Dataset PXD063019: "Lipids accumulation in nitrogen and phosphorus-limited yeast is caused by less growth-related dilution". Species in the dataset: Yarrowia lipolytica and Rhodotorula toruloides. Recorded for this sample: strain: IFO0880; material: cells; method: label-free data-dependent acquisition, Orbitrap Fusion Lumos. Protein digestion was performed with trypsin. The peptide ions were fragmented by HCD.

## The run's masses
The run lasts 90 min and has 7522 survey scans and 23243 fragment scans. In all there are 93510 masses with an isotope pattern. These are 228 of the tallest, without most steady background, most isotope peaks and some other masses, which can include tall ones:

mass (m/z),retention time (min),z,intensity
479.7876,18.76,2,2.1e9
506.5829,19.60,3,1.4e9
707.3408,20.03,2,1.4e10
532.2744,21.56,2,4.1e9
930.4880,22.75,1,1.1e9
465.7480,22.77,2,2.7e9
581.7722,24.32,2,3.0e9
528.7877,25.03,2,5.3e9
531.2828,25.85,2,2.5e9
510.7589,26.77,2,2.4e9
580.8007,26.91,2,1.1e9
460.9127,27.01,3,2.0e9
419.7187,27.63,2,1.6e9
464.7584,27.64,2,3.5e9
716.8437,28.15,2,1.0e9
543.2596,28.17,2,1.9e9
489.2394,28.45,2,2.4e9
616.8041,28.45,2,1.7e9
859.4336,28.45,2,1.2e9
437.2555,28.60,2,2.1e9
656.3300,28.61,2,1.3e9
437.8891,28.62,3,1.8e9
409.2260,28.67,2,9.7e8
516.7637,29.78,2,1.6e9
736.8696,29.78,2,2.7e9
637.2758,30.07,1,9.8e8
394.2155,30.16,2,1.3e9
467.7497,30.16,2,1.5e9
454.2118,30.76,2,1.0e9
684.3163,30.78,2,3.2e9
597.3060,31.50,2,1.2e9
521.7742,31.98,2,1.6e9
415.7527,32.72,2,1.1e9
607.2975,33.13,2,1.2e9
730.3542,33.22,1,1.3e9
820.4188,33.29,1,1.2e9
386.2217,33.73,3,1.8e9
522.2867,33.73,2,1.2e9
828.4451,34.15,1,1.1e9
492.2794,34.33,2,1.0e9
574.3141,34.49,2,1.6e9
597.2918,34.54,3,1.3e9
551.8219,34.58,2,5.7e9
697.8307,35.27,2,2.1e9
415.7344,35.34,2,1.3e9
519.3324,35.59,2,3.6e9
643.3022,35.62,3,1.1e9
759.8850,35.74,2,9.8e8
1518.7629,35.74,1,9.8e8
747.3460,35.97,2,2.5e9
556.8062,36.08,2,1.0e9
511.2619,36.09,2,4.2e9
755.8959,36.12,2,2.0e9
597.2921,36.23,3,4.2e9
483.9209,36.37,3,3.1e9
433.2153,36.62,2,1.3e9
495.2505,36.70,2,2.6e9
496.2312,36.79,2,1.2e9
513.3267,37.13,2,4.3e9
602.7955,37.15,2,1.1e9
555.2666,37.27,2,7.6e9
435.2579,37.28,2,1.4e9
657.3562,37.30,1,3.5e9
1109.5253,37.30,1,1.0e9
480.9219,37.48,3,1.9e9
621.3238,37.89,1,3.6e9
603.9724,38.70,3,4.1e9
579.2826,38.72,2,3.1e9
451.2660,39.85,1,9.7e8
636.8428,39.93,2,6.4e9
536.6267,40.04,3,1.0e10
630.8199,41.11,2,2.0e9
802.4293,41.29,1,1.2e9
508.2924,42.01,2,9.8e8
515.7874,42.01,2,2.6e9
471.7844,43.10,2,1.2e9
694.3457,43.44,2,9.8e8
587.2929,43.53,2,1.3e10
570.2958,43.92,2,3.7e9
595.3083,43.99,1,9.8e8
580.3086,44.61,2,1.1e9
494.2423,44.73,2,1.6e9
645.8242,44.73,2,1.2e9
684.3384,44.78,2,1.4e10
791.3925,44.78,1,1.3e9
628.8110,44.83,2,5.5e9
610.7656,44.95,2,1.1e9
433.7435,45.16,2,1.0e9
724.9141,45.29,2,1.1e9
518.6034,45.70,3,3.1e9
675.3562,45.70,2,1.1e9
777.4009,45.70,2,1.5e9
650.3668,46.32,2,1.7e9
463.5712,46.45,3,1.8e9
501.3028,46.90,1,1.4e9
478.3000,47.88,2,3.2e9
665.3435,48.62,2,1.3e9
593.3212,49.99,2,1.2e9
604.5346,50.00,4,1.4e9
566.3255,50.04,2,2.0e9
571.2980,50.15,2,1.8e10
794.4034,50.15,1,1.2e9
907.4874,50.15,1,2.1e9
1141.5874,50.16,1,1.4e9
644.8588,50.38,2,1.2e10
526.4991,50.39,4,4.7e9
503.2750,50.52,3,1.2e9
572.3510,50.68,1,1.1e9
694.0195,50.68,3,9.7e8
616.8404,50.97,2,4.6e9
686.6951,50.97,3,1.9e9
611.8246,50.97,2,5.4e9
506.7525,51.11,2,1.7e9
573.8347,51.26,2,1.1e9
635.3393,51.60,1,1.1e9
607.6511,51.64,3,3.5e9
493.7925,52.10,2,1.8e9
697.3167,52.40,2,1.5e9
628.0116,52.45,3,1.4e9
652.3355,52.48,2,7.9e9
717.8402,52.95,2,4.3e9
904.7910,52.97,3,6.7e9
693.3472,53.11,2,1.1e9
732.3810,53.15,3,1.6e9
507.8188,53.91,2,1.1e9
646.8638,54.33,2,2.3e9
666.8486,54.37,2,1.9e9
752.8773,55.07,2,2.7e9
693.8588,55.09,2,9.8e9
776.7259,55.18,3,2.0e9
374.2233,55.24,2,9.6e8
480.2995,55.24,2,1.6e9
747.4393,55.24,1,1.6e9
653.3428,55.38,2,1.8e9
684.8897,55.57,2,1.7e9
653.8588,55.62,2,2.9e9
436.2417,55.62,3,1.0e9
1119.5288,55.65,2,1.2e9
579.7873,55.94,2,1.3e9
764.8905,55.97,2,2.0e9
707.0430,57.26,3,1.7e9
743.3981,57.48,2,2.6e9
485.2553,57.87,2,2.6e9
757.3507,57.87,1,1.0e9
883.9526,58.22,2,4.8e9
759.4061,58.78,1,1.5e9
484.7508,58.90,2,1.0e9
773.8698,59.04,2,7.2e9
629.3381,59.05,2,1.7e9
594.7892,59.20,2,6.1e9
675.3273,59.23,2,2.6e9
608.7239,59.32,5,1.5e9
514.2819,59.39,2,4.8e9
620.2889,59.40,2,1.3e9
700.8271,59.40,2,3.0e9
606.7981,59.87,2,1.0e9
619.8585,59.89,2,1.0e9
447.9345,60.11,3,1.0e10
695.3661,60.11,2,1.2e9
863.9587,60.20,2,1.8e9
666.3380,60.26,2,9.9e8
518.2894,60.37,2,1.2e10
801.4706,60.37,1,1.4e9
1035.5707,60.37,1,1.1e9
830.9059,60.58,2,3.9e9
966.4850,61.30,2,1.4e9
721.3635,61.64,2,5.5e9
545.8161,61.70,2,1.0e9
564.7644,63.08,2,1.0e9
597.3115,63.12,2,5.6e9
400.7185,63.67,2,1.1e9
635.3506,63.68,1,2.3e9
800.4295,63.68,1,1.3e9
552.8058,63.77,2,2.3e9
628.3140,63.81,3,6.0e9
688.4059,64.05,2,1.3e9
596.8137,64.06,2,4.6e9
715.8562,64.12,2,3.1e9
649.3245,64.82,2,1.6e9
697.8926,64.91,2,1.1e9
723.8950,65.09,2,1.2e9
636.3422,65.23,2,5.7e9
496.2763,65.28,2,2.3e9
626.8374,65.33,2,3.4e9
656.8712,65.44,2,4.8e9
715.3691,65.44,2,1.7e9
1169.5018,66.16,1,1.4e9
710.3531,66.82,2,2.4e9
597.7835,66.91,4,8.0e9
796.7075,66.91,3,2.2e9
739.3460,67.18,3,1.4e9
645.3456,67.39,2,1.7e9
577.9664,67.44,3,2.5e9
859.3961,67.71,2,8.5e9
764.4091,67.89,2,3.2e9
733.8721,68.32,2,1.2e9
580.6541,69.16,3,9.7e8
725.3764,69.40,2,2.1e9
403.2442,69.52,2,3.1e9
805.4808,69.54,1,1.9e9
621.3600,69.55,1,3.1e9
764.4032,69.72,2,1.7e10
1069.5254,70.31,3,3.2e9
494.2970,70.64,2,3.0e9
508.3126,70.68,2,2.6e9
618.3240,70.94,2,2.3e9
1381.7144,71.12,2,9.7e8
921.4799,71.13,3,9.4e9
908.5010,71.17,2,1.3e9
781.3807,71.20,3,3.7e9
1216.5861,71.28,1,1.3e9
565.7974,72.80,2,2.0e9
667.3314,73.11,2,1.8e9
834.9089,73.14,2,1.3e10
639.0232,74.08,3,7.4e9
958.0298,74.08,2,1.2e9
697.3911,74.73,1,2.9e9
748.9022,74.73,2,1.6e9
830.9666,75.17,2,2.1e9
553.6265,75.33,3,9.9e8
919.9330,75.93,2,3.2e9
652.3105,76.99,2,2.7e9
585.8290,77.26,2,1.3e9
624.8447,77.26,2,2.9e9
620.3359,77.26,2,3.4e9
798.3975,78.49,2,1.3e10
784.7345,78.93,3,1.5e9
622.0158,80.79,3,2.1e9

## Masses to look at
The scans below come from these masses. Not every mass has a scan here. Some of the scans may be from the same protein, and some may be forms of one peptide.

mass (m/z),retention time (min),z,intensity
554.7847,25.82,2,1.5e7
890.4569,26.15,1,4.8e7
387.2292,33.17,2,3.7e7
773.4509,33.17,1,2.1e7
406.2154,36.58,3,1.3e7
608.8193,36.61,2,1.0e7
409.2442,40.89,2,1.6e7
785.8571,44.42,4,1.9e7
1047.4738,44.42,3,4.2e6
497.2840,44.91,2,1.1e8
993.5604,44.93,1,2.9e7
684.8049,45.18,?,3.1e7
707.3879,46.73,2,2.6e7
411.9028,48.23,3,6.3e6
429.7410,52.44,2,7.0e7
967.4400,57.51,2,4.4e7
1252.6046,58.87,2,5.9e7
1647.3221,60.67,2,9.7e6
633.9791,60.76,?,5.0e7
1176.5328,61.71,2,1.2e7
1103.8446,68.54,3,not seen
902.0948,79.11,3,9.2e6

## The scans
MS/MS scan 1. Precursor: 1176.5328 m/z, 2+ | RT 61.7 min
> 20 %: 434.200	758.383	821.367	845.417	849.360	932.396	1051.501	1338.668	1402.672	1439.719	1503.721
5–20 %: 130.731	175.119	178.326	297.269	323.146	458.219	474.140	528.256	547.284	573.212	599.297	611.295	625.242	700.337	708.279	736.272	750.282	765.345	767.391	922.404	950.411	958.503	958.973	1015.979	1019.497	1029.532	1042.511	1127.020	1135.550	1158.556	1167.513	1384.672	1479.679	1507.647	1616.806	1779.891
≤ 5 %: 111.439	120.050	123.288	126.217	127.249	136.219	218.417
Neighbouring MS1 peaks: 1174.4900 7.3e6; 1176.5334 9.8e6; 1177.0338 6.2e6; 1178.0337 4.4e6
Leading candidate: VC(triox)ANHYITPEM(ox)ALSPNIGSDR
Chance of being right: 0.85
Source protein: BY PROTMAP: gi|472587195|gb|EMS24694.1| ran-specific GTPase-activating protein [Rhodosporidium toruloides NP11] gi|647394618|emb|CDR35850.1| RHTO0S01e08548g1_1 [Rhodosporidium toruloides] (FGENESH: predicted gene_2.494, A0A0K3C708)
Fragment matches: y1 (175.119) | y4 (434.200) | y5 (547.284) | y7 (758.383) | y8 (845.417) | y9 (958.503) | y10 (1029.532) | y13 (1402.672) | y14 (1503.721) | y15 (1616.806) | y16 (1779.891) | y17^2 (958.973) | y18^2 (1015.979) | y19^2 (1051.501) | y20^2 (1127.020) | b5 (573.212) | b6 (736.272) | b7 (849.360) | b8 (950.411) | b13 (1507.647) | y11-H2O (1158.556) | y13-CH4SO (1338.668) | y13-H2O (1384.672) | y14-CH4SO (1439.719) | y19-H2O^2 (1042.511) | b8-H2O (932.396) | a6 (708.279) | a7 (821.367) | precursor-H2O^2 (1167.513) | int(ANH) (323.146) | int(C(triox)ANH) (474.140) | int(NHYI) (528.256)

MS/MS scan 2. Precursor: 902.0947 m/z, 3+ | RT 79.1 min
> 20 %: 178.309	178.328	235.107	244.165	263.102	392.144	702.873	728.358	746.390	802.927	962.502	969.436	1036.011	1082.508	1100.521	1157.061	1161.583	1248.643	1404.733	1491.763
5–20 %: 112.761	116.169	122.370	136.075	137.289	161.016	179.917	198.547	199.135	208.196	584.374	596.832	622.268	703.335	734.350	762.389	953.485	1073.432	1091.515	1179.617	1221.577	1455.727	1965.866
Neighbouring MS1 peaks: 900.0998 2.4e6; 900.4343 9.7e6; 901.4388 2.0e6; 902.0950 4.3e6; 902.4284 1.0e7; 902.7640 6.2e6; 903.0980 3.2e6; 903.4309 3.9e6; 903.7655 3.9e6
Leading candidate: DFELEM(ox)TW(diox)ISPQSGWQHQLVPK
Chance of being right: 0.85
Source protein: Proteasome subunit alpha type (RHTO0S_04e07844g, A0A061AR97)
Fragment matches: y2 (244.165) | y5 (584.374) | y10 (1179.617) | y12 (1404.733) | y12^2 (702.873) | y13 (1491.763) | y13^2 (746.390) | y14^2 (802.927) | y17^2 (1036.011) | y18^2 (1100.521) | y19^2 (1157.061) | y20^2 (1221.577) | b2 (263.102) | b3 (392.144) | y16-H2O^2 (953.485) | y18-H2O^2 (1091.515) | a2 (235.107)

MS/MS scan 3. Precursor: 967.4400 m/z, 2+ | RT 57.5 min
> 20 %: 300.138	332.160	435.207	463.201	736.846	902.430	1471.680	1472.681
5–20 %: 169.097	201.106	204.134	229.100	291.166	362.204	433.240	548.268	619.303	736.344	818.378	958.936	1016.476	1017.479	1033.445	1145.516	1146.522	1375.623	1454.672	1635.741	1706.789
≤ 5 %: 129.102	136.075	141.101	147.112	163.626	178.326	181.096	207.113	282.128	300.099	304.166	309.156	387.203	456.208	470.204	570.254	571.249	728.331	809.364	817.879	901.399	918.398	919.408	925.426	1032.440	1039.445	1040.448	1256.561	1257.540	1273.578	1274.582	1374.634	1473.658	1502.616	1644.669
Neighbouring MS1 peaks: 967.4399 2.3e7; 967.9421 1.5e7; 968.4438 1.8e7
Leading candidate: MPAYPTQENPWADAASGK
Chance of being right: 0.99
Source protein: BY PROTMAP: gi|472583055|gb|EMS20717.1| GTPase activating protein [Rhodosporidium toruloides NP11] gi|647396609|emb|CDR39048.1| RHTO0S04e00122g1_1 [Rhodosporidium toruloides] (FGENESH: predicted gene_9.350, A0A0K3CJN3)
Fragment matches: y1 (147.112) | y2 (204.134) | y3 (291.166) | y4 (362.204) | y5 (433.240) | y6 (548.268) | y7 (619.303) | y9 (902.430) | y10 (1016.476) | y11 (1145.516) | y12 (1273.578) | y13 (1374.634) | y14 (1471.680) | y14^2 (736.344) | y15^2 (817.879) | b2 (229.100) | b3 (300.138) | b4 (463.201) | b8 (918.398) | b9 (1032.440) | y1-H2O (129.102) | y12-NH3 (1256.561) | y15-NH3^2 (809.364) | b3-H2O (282.128) | a2 (201.106) | a4 (435.207) | precursor-NH3^2 (958.936) | int(PA-CO) (141.101) | int(PA) (169.097) | int(PAY) (332.160) | int(PTQE) (456.208) | int(PWAD) (470.204) | int(PTQEN) (570.254) | Y immonium (136.075) | y10 isotope (1017.479) | b9 isotope (1033.445)

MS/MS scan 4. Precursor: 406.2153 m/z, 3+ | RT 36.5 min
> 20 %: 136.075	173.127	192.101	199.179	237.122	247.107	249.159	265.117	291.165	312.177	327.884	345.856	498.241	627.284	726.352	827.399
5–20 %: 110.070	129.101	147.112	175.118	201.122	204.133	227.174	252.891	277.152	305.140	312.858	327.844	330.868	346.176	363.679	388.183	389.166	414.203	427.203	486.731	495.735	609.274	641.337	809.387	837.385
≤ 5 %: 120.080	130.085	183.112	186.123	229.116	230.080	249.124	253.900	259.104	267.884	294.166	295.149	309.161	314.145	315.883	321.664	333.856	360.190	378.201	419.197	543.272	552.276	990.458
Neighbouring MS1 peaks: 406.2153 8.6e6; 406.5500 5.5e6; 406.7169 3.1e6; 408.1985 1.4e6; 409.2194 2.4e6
Leading candidate: LLYTVEADHR
Chance of being right: 0.99
Source protein: Pre-mRNA-splicing factor RSE1 (FGENESH: predicted gene_7.187, A0A0K3CL64)
Fragment matches: y1 (175.118) | y2 (312.177) | y3 (427.203) | y4 (498.241) | y5 (627.284) | y5^2 (314.145) | y6 (726.352) | y6^2 (363.679) | y7 (827.399) | y7^2 (414.203) | y8 (990.458) | y8^2 (495.735) | y9^2 (552.276) | b2 (227.174) | y2-H2O (294.166) | y2-NH3 (295.149) | y5-H2O (609.274) | y5-H2O^2 (305.140) | y7-H2O (809.387) | y8-H2O^2 (486.731) | y9-H2O^2 (543.272) | a2 (199.179) | int(TV-CO) (173.127) | int(TV-H2O) (183.112) | int(TV) (201.122) | int(VE) (229.116) | int(YT-CO) (237.122) | int(YT-H2O) (247.107) | int(LY-CO) (249.159) | int(YT) (265.117) | int(LY) (277.152) | int(LYT-H2O) (360.190) | int(LYT) (378.201) | H immonium (110.070) | Y immonium (136.075)

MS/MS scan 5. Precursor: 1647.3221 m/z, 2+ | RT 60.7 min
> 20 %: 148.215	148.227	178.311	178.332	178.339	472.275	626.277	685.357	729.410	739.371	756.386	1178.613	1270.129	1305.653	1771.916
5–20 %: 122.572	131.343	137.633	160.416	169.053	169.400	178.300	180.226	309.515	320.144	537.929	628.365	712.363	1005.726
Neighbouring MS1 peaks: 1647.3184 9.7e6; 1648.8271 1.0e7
Leading candidate: LLSGENAAPEPVASDAPVAADATSTTQTGVPVEK
Chance of being right: 0.60
Source protein: BY PROTMAP: gi|472587195|gb|EMS24694.1| ran-specific GTPase-activating protein [Rhodosporidium toruloides NP11] gi|647394618|emb|CDR35850.1| RHTO0S01e08548g1_1 [Rhodosporidium toruloides] (FGENESH: predicted gene_2.494, A0A0K3C708), if the peptide is right
Fragment matches: y4 (472.275) | y6 (628.365) | y7 (729.410) | y18 (1771.916) | b7 (685.357) | b8 (756.386) | b12 (1178.613) | b8-NH3 (739.371)

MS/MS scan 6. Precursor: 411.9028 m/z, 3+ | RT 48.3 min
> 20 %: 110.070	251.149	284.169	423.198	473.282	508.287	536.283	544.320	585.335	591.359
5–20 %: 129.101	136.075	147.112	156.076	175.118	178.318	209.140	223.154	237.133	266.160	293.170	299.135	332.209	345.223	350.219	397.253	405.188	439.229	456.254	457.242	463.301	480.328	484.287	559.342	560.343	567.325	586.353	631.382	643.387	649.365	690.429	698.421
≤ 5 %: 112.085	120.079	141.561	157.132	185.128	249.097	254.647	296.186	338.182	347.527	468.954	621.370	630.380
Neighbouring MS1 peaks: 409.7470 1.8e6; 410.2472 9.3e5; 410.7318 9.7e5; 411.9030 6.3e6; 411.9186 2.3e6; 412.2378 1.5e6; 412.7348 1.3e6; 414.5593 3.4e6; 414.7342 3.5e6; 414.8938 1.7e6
Leading candidate: HIGDIITSLHK
Chance of being right: 0.99
Source protein: Pre-mRNA-splicing factor RSE1 (FGENESH: predicted gene_7.187, A0A0K3CL64)
Fragment matches: y1 (147.112) | y2 (284.169) | y3 (397.253) | y4 (484.287) | y5 (585.335) | y5^2 (293.170) | y6 (698.421) | b2 (251.149) | b4 (423.198) | b5 (536.283) | b6 (649.365) | y1-H2O (129.101) | y2-H2O (266.160) | y5-H2O (567.325) | b4-H2O (405.188) | a2 (223.154) | a5 (508.287) | a6 (621.370) | int(SLH) (338.182) | int(TSLH) (439.229) | H immonium (110.070)

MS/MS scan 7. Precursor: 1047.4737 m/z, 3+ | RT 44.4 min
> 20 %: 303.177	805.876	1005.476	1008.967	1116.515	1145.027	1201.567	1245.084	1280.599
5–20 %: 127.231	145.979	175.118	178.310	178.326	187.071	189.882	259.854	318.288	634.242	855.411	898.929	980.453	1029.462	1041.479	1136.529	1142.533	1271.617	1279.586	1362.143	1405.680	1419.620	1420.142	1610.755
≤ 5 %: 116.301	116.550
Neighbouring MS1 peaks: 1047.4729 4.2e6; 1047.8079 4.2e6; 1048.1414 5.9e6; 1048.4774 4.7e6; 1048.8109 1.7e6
Leading candidate: GSGESYASLGSQGYSVPAYHHPQQAYDQR
Chance of being right: 0.99
Source protein: BHLH domain-containing protein (FGENESH: predicted gene_5.282, A0A0K3CI37)
Fragment matches: y1 (175.118) | y2 (303.177) | y8 (1005.476) | y9 (1142.533) | y10 (1279.586) | y13 (1610.755) | y13^2 (805.876) | y14^2 (855.411) | y15^2 (898.929) | y16^2 (980.453) | y17^2 (1008.967) | y19^2 (1116.515) | y20^2 (1145.027) | y21^2 (1201.567) | y24^2 (1362.143) | b27^2 (1419.620) | y20-NH3^2 (1136.529) | b7-H2O (634.242) | precursor-H2O^3 (1041.479) | int(GE) (187.071)

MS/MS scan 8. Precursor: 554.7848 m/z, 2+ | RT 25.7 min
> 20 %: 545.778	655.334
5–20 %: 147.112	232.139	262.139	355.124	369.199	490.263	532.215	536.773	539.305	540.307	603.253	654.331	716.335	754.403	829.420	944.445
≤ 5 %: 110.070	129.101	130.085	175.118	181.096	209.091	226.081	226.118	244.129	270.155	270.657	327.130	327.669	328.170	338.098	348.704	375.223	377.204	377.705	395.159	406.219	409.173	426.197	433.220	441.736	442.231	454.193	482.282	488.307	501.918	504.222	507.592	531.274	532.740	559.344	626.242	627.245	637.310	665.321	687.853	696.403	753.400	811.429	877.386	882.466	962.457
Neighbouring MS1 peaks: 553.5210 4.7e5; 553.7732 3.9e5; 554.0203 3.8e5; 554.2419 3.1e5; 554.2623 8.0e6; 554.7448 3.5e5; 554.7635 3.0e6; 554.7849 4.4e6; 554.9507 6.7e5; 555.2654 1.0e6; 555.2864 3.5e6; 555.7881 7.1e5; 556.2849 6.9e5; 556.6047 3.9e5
Leading candidate: EPADHALIDK
Chance of being right: 0.99
Source protein: BY PROTMAP: gi|472583055|gb|EMS20717.1| GTPase activating protein [Rhodosporidium toruloides NP11] gi|647396609|emb|CDR39048.1| RHTO0S04e00122g1_1 [Rhodosporidium toruloides] (FGENESH: predicted gene_9.350, A0A0K3CJN3)
Fragment matches: y1 (147.112) | y2 (262.139) | y3 (375.223) | y4 (488.307) | y5 (559.344) | y6 (696.403) | y6^2 (348.704) | y7 (811.429) | y7^2 (406.219) | y8 (882.466) | y8^2 (441.736) | y9^2 (490.263) | b9 (962.457) | y1-H2O (129.101) | y1-NH3 (130.085) | y2-H2O (244.129) | y8-NH3^2 (433.220) | b2-H2O (209.091) | b4-H2O (395.159) | b5-H2O (532.215) | b6-H2O (603.253) | b7-H2O (716.335) | b8-H2O (829.420) | b9-H2O (944.445) | precursor-H2O^2 (545.778) | H immonium (110.070)

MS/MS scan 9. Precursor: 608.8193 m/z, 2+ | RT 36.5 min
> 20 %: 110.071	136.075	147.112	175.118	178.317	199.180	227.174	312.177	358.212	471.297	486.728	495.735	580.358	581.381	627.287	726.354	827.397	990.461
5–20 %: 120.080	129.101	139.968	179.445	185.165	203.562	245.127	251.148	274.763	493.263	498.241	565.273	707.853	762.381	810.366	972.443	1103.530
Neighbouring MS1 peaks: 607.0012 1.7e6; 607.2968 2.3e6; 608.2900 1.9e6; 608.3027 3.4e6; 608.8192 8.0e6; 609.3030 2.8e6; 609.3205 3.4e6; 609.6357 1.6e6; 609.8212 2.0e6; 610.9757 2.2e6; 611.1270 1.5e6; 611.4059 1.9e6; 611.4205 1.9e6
The same neutral mass as scan 4, at another charge and at about the same time. Shared peaks include scan 4's y1, y2, y4, y5, y6, y7, y8 and y8^2.
Leading candidate: LLYTVEADHR
Chance of being right: 0.99
Source protein: Pre-mRNA-splicing factor RSE1 (FGENESH: predicted gene_7.187, A0A0K3CL64)
Fragment matches: y1 (175.118) | y2 (312.177) | y4 (498.241) | y5 (627.287) | y6 (726.354) | y7 (827.397) | y8 (990.461) | y8^2 (495.735) | b2 (227.174) | y7-NH3 (810.366) | y8-H2O (972.443) | y8-H2O^2 (486.728) | a2 (199.180) | H immonium (110.071) | Y immonium (136.075)

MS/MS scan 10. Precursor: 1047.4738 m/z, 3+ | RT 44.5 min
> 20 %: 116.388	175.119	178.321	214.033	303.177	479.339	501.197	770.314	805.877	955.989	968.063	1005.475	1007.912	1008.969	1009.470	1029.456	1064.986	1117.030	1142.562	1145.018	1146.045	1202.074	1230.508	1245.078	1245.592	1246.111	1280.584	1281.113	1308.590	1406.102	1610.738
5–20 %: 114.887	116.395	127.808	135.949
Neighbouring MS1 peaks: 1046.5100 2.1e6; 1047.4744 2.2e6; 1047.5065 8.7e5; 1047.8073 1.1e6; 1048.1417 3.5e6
Same precursor as scan 7 and at about the same time. The peaks in common include that scan's y1, y2, y8, y13, y13^2, y17^2 and y20^2.
Leading candidate: GSGESYASLGSQGYSVPAYHHPQQAYDQR
Chance of being right: 0.90
Source protein: BHLH domain-containing protein (FGENESH: predicted gene_5.282, A0A0K3CI37)
Fragment matches: y1 (175.119) | y2 (303.177) | y8 (1005.475) | y13 (1610.738) | y13^2 (805.877) | y17^2 (1008.969) | y20^2 (1145.018) | b25^2 (1280.584) | y17^2 isotope (1009.470)

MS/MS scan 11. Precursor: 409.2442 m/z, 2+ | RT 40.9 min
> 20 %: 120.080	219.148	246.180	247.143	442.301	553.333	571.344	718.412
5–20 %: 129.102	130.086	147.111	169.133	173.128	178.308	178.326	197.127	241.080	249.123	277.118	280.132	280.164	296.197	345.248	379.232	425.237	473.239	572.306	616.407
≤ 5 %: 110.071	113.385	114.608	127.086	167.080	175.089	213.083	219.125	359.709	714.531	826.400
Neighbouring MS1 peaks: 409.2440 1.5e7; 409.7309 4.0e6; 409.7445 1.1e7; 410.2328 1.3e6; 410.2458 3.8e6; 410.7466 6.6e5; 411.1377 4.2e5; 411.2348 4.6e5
Leading candidate: VFEPVVK
Chance of being right: 0.99
Source protein: BY PROTMAP: gi|472587195|gb|EMS24694.1| ran-specific GTPase-activating protein [Rhodosporidium toruloides NP11] gi|647394618|emb|CDR35850.1| RHTO0S01e08548g1_1 [Rhodosporidium toruloides] (FGENESH: predicted gene_2.494, A0A0K3C708)
Fragment matches: y1 (147.111) | y2 (246.180) | y3 (345.248) | y4 (442.301) | y5 (571.344) | y6 (718.412) | y6^2 (359.709) | b2 (247.143) | b4 (473.239) | b5 (572.306) | y1-H2O (129.102) | y1-NH3 (130.086) | y5-H2O (553.333) | a2 (219.148) | int(PV-CO) (169.133) | int(PV) (197.127) | int(FE-CO) (249.123) | int(FE) (277.118) | int(PVV) (296.197) | int(EPVV) (425.237) | F immonium (120.080)

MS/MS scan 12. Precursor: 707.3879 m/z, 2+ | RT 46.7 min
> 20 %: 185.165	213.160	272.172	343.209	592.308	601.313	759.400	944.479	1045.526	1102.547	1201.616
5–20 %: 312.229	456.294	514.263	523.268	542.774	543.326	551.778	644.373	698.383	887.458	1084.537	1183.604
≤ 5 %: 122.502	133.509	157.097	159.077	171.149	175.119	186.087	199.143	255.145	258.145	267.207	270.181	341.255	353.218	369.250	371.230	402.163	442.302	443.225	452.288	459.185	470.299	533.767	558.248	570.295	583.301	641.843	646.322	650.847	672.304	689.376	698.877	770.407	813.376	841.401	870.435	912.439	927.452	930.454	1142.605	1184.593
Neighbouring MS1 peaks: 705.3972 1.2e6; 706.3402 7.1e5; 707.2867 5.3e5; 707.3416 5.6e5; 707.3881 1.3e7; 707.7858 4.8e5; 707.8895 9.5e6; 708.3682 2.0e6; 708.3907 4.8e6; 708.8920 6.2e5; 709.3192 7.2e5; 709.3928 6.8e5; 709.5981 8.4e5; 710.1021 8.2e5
Leading candidate: LVVGTGQDTSLAPR
Chance of being right: 0.99
Source protein: Pre-mRNA-splicing factor RSE1 (FGENESH: predicted gene_7.187, A0A0K3CL64)
Fragment matches: y1 (175.119) | y2 (272.172) | y3 (343.209) | y4 (456.294) | y5 (543.326) | y6 (644.373) | y7 (759.400) | y8 (887.458) | y9 (944.479) | y10 (1045.526) | y10^2 (523.268) | y11 (1102.547) | y11^2 (551.778) | y12 (1201.616) | y12^2 (601.313) | y13^2 (650.847) | b2 (213.160) | b3 (312.229) | b4 (369.250) | b5 (470.299) | b8 (770.407) | b12 (1142.605) | y2-NH3 (255.145) | y8-NH3 (870.435) | y9-NH3 (927.452) | y10-H2O^2 (514.263) | y11-H2O (1084.537) | y11-H2O^2 (542.774) | y12-H2O (1183.604) | y12-NH3 (1184.593) | y12-H2O^2 (592.308) | y13-H2O^2 (641.843) | b5-H2O (452.288) | a2 (185.165) | a4 (341.255) | a5 (442.302) | precursor-H2O^2 (698.383) | precursor-NH3^2 (698.877) | int(VG) (157.097) | int(GT) (159.077) | int(VV-CO) (171.149) | int(GQ) (186.087) | int(VV) (199.143) | int(VGT) (258.145) | int(TGQD) (402.163)

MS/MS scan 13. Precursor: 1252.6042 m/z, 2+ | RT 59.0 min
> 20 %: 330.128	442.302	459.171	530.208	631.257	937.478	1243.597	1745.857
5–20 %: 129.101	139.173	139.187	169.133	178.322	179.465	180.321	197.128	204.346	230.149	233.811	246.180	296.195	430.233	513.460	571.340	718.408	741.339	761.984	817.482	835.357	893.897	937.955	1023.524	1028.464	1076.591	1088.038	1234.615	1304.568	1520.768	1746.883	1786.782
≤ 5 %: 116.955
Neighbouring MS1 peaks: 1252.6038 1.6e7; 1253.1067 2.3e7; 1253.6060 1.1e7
Compared with scan 11, the neutral mass is about 1686.72 Da heavier. The peaks in common include scan 11's y2, y4, y5 and y6.
Leading candidate: (ac)-SAEEATKPQGEEESTAVFEPVVK
Chance of being right: 0.99
Source protein: BY PROTMAP: gi|472587195|gb|EMS24694.1| ran-specific GTPase-activating protein [Rhodosporidium toruloides NP11] gi|647394618|emb|CDR35850.1| RHTO0S01e08548g1_1 [Rhodosporidium toruloides] (FGENESH: predicted gene_2.494, A0A0K3C708)
Fragment matches: y2 (246.180) | y4 (442.302) | y5 (571.340) | y6 (718.408) | y7 (817.482) | y10 (1076.591) | y14 (1520.768) | y16 (1745.857) | y17^2 (937.478) | y19^2 (1023.524) | y20^2 (1088.038) | b3 (330.128) | b4 (459.171) | b5 (530.208) | b6 (631.257) | b17 (1786.782) | b17^2 (893.897) | y1-H2O (129.101) | b7-H2O (741.339) | b16-H2O^2 (835.357) | precursor-H2O^2 (1243.597) | int(PV-CO) (169.133) | int(PV) (197.128) | int(TK) (230.149) | int(PVV) (296.195)

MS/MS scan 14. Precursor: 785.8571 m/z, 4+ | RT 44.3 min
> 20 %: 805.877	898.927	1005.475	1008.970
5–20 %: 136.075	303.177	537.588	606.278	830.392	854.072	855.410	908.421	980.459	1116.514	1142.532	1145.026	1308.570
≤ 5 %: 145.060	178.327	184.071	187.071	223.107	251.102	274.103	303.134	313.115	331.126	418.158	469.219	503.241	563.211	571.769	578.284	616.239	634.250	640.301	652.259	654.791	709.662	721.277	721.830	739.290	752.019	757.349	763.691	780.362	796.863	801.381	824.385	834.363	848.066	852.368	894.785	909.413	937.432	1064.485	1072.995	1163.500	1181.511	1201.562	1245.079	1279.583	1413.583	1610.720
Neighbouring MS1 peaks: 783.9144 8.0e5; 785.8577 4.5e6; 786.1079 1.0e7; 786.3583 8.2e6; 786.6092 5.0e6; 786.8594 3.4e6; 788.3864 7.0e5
Same neutral mass as scan 7, at another charge and at about the same time. Shared peaks include that scan's y13^2, y14^2, y15^2, y16^2, y17^2, y19^2, y20^2 and y21^2.
Leading candidate: GSGESYASLGSQGYSVPAYHHPQQAYDQR
Chance of being right: 0.99
Source protein: BHLH domain-containing protein (FGENESH: predicted gene_5.282, A0A0K3CI37)
Fragment matches: y2 (303.177) | y6 (780.362) | y7 (908.421) | y8 (1005.475) | y8^2 (503.241) | y9 (1142.532) | y9^2 (571.769) | y10 (1279.583) | y10^2 (640.301) | y11^2 (721.830) | y12^2 (757.349) | y13^2 (805.877) | y13^3 (537.588) | y14^2 (855.410) | y15^2 (898.927) | y16^2 (980.459) | y17^2 (1008.970) | y18^2 (1072.995) | y19^2 (1116.514) | y20^2 (1145.026) | y20^3 (763.691) | y21^2 (1201.562) | y21^3 (801.381) | y23^3 (854.072) | y25^3 (937.432) | b2 (145.060) | b4 (331.126) | b5 (418.158) | b7 (652.259) | b8 (739.290) | b9 (852.368) | b13 (1181.511) | y13-H2O^2 (796.863) | y18-NH3^2 (1064.485) | b3-H2O (184.071) | b4-H2O (313.115) | b6-H2O (563.211) | b7-H2O (634.250) | b8-H2O (721.277) | b9-H2O (834.363) | b13-H2O (1163.500) | b15-H2O (1413.583) | int(GE) (187.071) | int(SY-CO) (223.107) | int(SY) (251.102) | int(SGE) (274.103) | int(PAYH) (469.219) | int(PAYHH) (606.278) | Y immonium (136.075)

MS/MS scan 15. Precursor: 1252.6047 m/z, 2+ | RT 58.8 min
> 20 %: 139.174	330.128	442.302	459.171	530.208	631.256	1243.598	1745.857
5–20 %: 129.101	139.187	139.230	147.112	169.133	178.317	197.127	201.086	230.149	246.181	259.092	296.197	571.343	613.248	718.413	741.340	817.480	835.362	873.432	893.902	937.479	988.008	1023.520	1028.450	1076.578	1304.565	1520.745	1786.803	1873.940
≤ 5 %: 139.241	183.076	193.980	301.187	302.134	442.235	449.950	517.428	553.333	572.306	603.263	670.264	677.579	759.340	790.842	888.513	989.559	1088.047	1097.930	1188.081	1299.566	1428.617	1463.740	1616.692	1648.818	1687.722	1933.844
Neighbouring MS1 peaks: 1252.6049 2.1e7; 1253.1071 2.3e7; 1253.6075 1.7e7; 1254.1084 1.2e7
The same precursor as scan 13 and at about the same time. Recurring here: that scan's y5, y6, y7, y14, y16, y17^2, y19^2 and y20^2.
Leading candidate: (ac)-SAEEATKPQGEEESTAVFEPVVK
Chance of being right: 0.99
Source protein: BY PROTMAP: gi|472587195|gb|EMS24694.1| ran-specific GTPase-activating protein [Rhodosporidium toruloides NP11] gi|647394618|emb|CDR35850.1| RHTO0S01e08548g1_1 [Rhodosporidium toruloides] (FGENESH: predicted gene_2.494, A0A0K3C708)
Fragment matches: y1 (147.112) | y2 (246.181) | y4 (442.302) | y5 (571.343) | y6 (718.413) | y7 (817.480) | y8 (888.513) | y9 (989.559) | y14 (1520.745) | y15 (1648.818) | y16 (1745.857) | y16^2 (873.432) | y17 (1873.940) | y17^2 (937.479) | y18^2 (988.008) | y19^2 (1023.520) | y20^2 (1088.047) | y22^2 (1188.081) | b2 (201.086) | b3 (330.128) | b4 (459.171) | b5 (530.208) | b6 (631.256) | b12 (1299.566) | b13 (1428.617) | b15 (1616.692) | b16 (1687.722) | b17 (1786.803) | b17^2 (893.902) | b18 (1933.844) | y1-H2O (129.101) | y5-H2O (553.333) | b2-H2O (183.076) | b6-H2O (613.248) | b7-H2O (741.340) | b16-H2O^2 (835.362) | a3 (302.134) | a6 (603.263) | precursor-H2O^2 (1243.598) | int(PV-CO) (169.133) | int(PV) (197.127) | int(TK) (230.149) | int(EE) (259.092) | int(PVV) (296.197) | int(ATK) (301.187) | int(PQGEEE) (670.264)

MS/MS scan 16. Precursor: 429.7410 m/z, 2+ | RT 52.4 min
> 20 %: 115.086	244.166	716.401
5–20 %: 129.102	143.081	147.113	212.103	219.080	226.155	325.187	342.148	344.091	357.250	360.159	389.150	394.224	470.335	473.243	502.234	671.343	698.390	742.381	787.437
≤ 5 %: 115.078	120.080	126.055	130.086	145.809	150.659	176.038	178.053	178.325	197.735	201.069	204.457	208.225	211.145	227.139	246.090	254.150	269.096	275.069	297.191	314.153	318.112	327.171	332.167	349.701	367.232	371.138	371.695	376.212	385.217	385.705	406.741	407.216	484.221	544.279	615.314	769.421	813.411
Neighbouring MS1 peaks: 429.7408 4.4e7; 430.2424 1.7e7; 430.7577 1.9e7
Leading candidate: not identified

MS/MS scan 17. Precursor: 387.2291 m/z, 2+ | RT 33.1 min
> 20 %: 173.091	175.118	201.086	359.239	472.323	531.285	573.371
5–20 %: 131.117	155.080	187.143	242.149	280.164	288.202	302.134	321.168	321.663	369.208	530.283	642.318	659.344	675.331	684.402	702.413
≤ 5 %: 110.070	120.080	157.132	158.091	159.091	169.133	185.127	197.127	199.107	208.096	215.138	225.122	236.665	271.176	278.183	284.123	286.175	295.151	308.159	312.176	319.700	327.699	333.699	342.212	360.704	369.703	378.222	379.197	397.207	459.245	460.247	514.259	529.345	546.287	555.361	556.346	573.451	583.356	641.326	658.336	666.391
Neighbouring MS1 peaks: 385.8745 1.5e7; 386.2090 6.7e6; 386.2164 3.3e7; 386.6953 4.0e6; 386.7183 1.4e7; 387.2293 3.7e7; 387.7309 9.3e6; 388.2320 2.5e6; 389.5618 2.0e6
Leading candidate: AETLAIR
Chance of being right: 0.95
Source protein: BY PROTMAP: gi|472587195|gb|EMS24694.1| ran-specific GTPase-activating protein [Rhodosporidium toruloides NP11] gi|647394618|emb|CDR35850.1| RHTO0S01e08548g1_1 [Rhodosporidium toruloides] (FGENESH: predicted gene_2.494, A0A0K3C708)
Fragment matches: y1 (175.118) | y2 (288.202) | y3 (359.239) | y4 (472.323) | y4^2 (236.665) | y5 (573.371) | y6 (702.413) | b2 (201.086) | b3 (302.134) | y1-NH3 (158.091) | y2-NH3 (271.176) | y3-NH3 (342.212) | y5-H2O (555.361) | y5-NH3 (556.346) | y5-H2O^2 (278.183) | y6-H2O (684.402) | b3-H2O (284.123) | b4-H2O (397.207) | a2 (173.091) | precursor-H2O^2 (378.222) | int(LA-CO) (157.132) | int(LA) (185.127) | int(TL-CO) (187.143) | int(TL-H2O) (197.127) | int(TL) (215.138) | int(TLA) (286.175)

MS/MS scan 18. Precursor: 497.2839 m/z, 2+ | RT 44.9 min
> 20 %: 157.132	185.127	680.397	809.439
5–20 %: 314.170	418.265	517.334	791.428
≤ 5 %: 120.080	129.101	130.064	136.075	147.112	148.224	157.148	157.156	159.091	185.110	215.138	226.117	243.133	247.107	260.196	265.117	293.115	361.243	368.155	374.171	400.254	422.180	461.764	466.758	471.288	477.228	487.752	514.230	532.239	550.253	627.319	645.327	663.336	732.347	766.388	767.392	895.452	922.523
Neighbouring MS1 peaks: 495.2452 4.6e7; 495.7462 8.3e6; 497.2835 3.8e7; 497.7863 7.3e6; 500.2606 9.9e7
Leading candidate: AIEYVGTLK
Chance of being right: 0.99
Source protein: BHLH domain-containing protein (FGENESH: predicted gene_5.282, A0A0K3CI37)
Fragment matches: y1 (147.112) | y2 (260.196) | y3 (361.243) | y4 (418.265) | y5 (517.334) | y6 (680.397) | y7 (809.439) | y8 (922.523) | y8^2 (461.764) | b2 (185.127) | b3 (314.170) | b4 (477.228) | y1-H2O (129.101) | y4-H2O (400.254) | y7-H2O (791.428) | a2 (157.132) | int(TL) (215.138) | int(IE) (243.133) | Y immonium (136.075)

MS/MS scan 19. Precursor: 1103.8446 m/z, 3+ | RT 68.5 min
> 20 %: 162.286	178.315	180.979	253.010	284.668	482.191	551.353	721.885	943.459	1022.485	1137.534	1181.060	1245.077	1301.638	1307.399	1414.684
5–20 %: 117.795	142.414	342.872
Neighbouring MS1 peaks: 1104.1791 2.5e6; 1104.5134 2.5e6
Leading candidate: (pyro)-QPADSPEIQSTEWADNDPNRPFLSHATFR
Chance of being right: 0.90
Source protein: BY PROTMAP: gi|472583055|gb|EMS20717.1| GTPase activating protein [Rhodosporidium toruloides NP11] gi|647396609|emb|CDR39048.1| RHTO0S04e00122g1_1 [Rhodosporidium toruloides] (FGENESH: predicted gene_9.350, A0A0K3CJN3)
Fragment matches: y12^2 (721.885) | y17^2 (1022.485) | y19^2 (1137.534) | y20^2 (1181.060) | y21^2 (1245.077) | y22^2 (1301.638) | y24^2 (1414.684) | b5 (482.191)

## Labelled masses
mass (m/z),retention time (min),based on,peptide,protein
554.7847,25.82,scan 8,EPADHALIDK,BY PROTMAP: gi|472583055|gb|EMS20717.1| GTPase activating protein [Rhodosporidium toruloides NP11] gi|647396609|emb|CDR39048.1| RHTO0S04e00122g1_1 [Rhodosporidium toruloides] (A0A0K3CJN3)
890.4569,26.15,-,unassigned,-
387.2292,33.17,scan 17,AETLAIR,BY PROTMAP: gi|472587195|gb|EMS24694.1| ran-specific GTPase-activating protein [Rhodosporidium toruloides NP11] gi|647394618|emb|CDR35850.1| RHTO0S01e08548g1_1 [Rhodosporidium toruloides] (A0A0K3C708)
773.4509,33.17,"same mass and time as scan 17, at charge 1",AETLAIR,BY PROTMAP: gi|472587195|gb|EMS24694.1| ran-specific GTPase-activating protein [Rhodosporidium toruloides NP11] gi|647394618|emb|CDR35850.1| RHTO0S01e08548g1_1 [Rhodosporidium toruloides] (A0A0K3C708)
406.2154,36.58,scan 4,LLYTVEADHR,Pre-mRNA-splicing factor RSE1 (A0A0K3CL64)
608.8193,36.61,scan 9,LLYTVEADHR,Pre-mRNA-splicing factor RSE1 (A0A0K3CL64)
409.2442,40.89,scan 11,VFEPVVK,BY PROTMAP: gi|472587195|gb|EMS24694.1| ran-specific GTPase-activating protein [Rhodosporidium toruloides NP11] gi|647394618|emb|CDR35850.1| RHTO0S01e08548g1_1 [Rhodosporidium toruloides] (A0A0K3C708)
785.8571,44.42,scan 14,GSGESYASLGSQGYSVPAYHHPQQAYDQR,BHLH domain-containing protein (A0A0K3CI37)
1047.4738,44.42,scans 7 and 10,GSGESYASLGSQGYSVPAYHHPQQAYDQR,BHLH domain-containing protein (A0A0K3CI37)
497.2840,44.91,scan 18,AIEYVGTLK,BHLH domain-containing protein (A0A0K3CI37)
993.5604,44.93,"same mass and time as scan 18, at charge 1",AIEYVGTLK,BHLH domain-containing protein (A0A0K3CI37)
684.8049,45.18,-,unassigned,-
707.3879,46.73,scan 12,LVVGTGQDTSLAPR,Pre-mRNA-splicing factor RSE1 (A0A0K3CL64)
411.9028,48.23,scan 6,HIGDIITSLHK,Pre-mRNA-splicing factor RSE1 (A0A0K3CL64)
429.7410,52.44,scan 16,unassigned,-
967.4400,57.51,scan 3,MPAYPTQENPWADAASGK,BY PROTMAP: gi|472583055|gb|EMS20717.1| GTPase activating protein [Rhodosporidium toruloides NP11] gi|647396609|emb|CDR39048.1| RHTO0S04e00122g1_1 [Rhodosporidium toruloides] (A0A0K3CJN3)
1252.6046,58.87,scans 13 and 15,(ac)-SAEEATKPQGEEESTAVFEPVVK,BY PROTMAP: gi|472587195|gb|EMS24694.1| ran-specific GTPase-activating protein [Rhodosporidium toruloides NP11] gi|647394618|emb|CDR35850.1| RHTO0S01e08548g1_1 [Rhodosporidium toruloides] (A0A0K3C708)
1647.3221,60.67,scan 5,LLSGENAAPEPVASDAPVAADATSTTQTGVPVEK (uncertain),"BY PROTMAP: gi|472587195|gb|EMS24694.1| ran-specific GTPase-activating protein [Rhodosporidium toruloides NP11] gi|647394618|emb|CDR35850.1| RHTO0S01e08548g1_1 [Rhodosporidium toruloides] (A0A0K3C708), if the peptide is right"
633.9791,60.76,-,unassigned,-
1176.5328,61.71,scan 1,VC(triox)ANHYITPEM(ox)ALSPNIGSDR,BY PROTMAP: gi|472587195|gb|EMS24694.1| ran-specific GTPase-activating protein [Rhodosporidium toruloides NP11] gi|647394618|emb|CDR35850.1| RHTO0S01e08548g1_1 [Rhodosporidium toruloides] (A0A0K3C708)
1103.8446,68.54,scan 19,(pyro)-QPADSPEIQSTEWADNDPNRPFLSHATFR,BY PROTMAP: gi|472583055|gb|EMS20717.1| GTPase activating protein [Rhodosporidium toruloides NP11] gi|647396609|emb|CDR39048.1| RHTO0S04e00122g1_1 [Rhodosporidium toruloides] (A0A0K3CJN3)
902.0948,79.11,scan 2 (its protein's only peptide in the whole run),DFELEM(ox)TW(diox)ISPQSGWQHQLVPK,Proteasome subunit alpha type (A0A061AR97) (rests on one peptide)

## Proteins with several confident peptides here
- Scans 1, 11, 13, 15 and 17: 4 peptides of BY PROTMAP: gi|472587195|gb|EMS24694.1| ran-specific GTPase-activating protein [Rhodosporidium toruloides NP11] gi|647394618|emb|CDR35850.1| RHTO0S01e08548g1_1 [Rhodosporidium toruloides] (FGENESH: predicted gene_2.494, A0A0K3C708). These scans cover residues 2-24, 89-109 and 126-132 of its 257 residues. Scan 5 may belong here too.
- Scans 3, 8 and 19: 3 peptides of BY PROTMAP: gi|472583055|gb|EMS20717.1| GTPase activating protein [Rhodosporidium toruloides NP11] gi|647396609|emb|CDR39048.1| RHTO0S04e00122g1_1 [Rhodosporidium toruloides] (FGENESH: predicted gene_9.350, A0A0K3CJN3). These scans cover residues 659-668, 770-798 and 927-944 of its 1015 residues.
- Scans 4, 6, 9 and 12: 3 peptides of Pre-mRNA-splicing factor RSE1 (FGENESH: predicted gene_7.187, A0A0K3CL64). These scans cover residues 806-815, 901-914 and 1092-1102 of its 1212 residues.
- Scans 7, 10, 14 and 18: 2 peptides of BHLH domain-containing protein (FGENESH: predicted gene_5.282, A0A0K3CI37). These scans cover residues 297-325 and 554-562 of its 740 residues.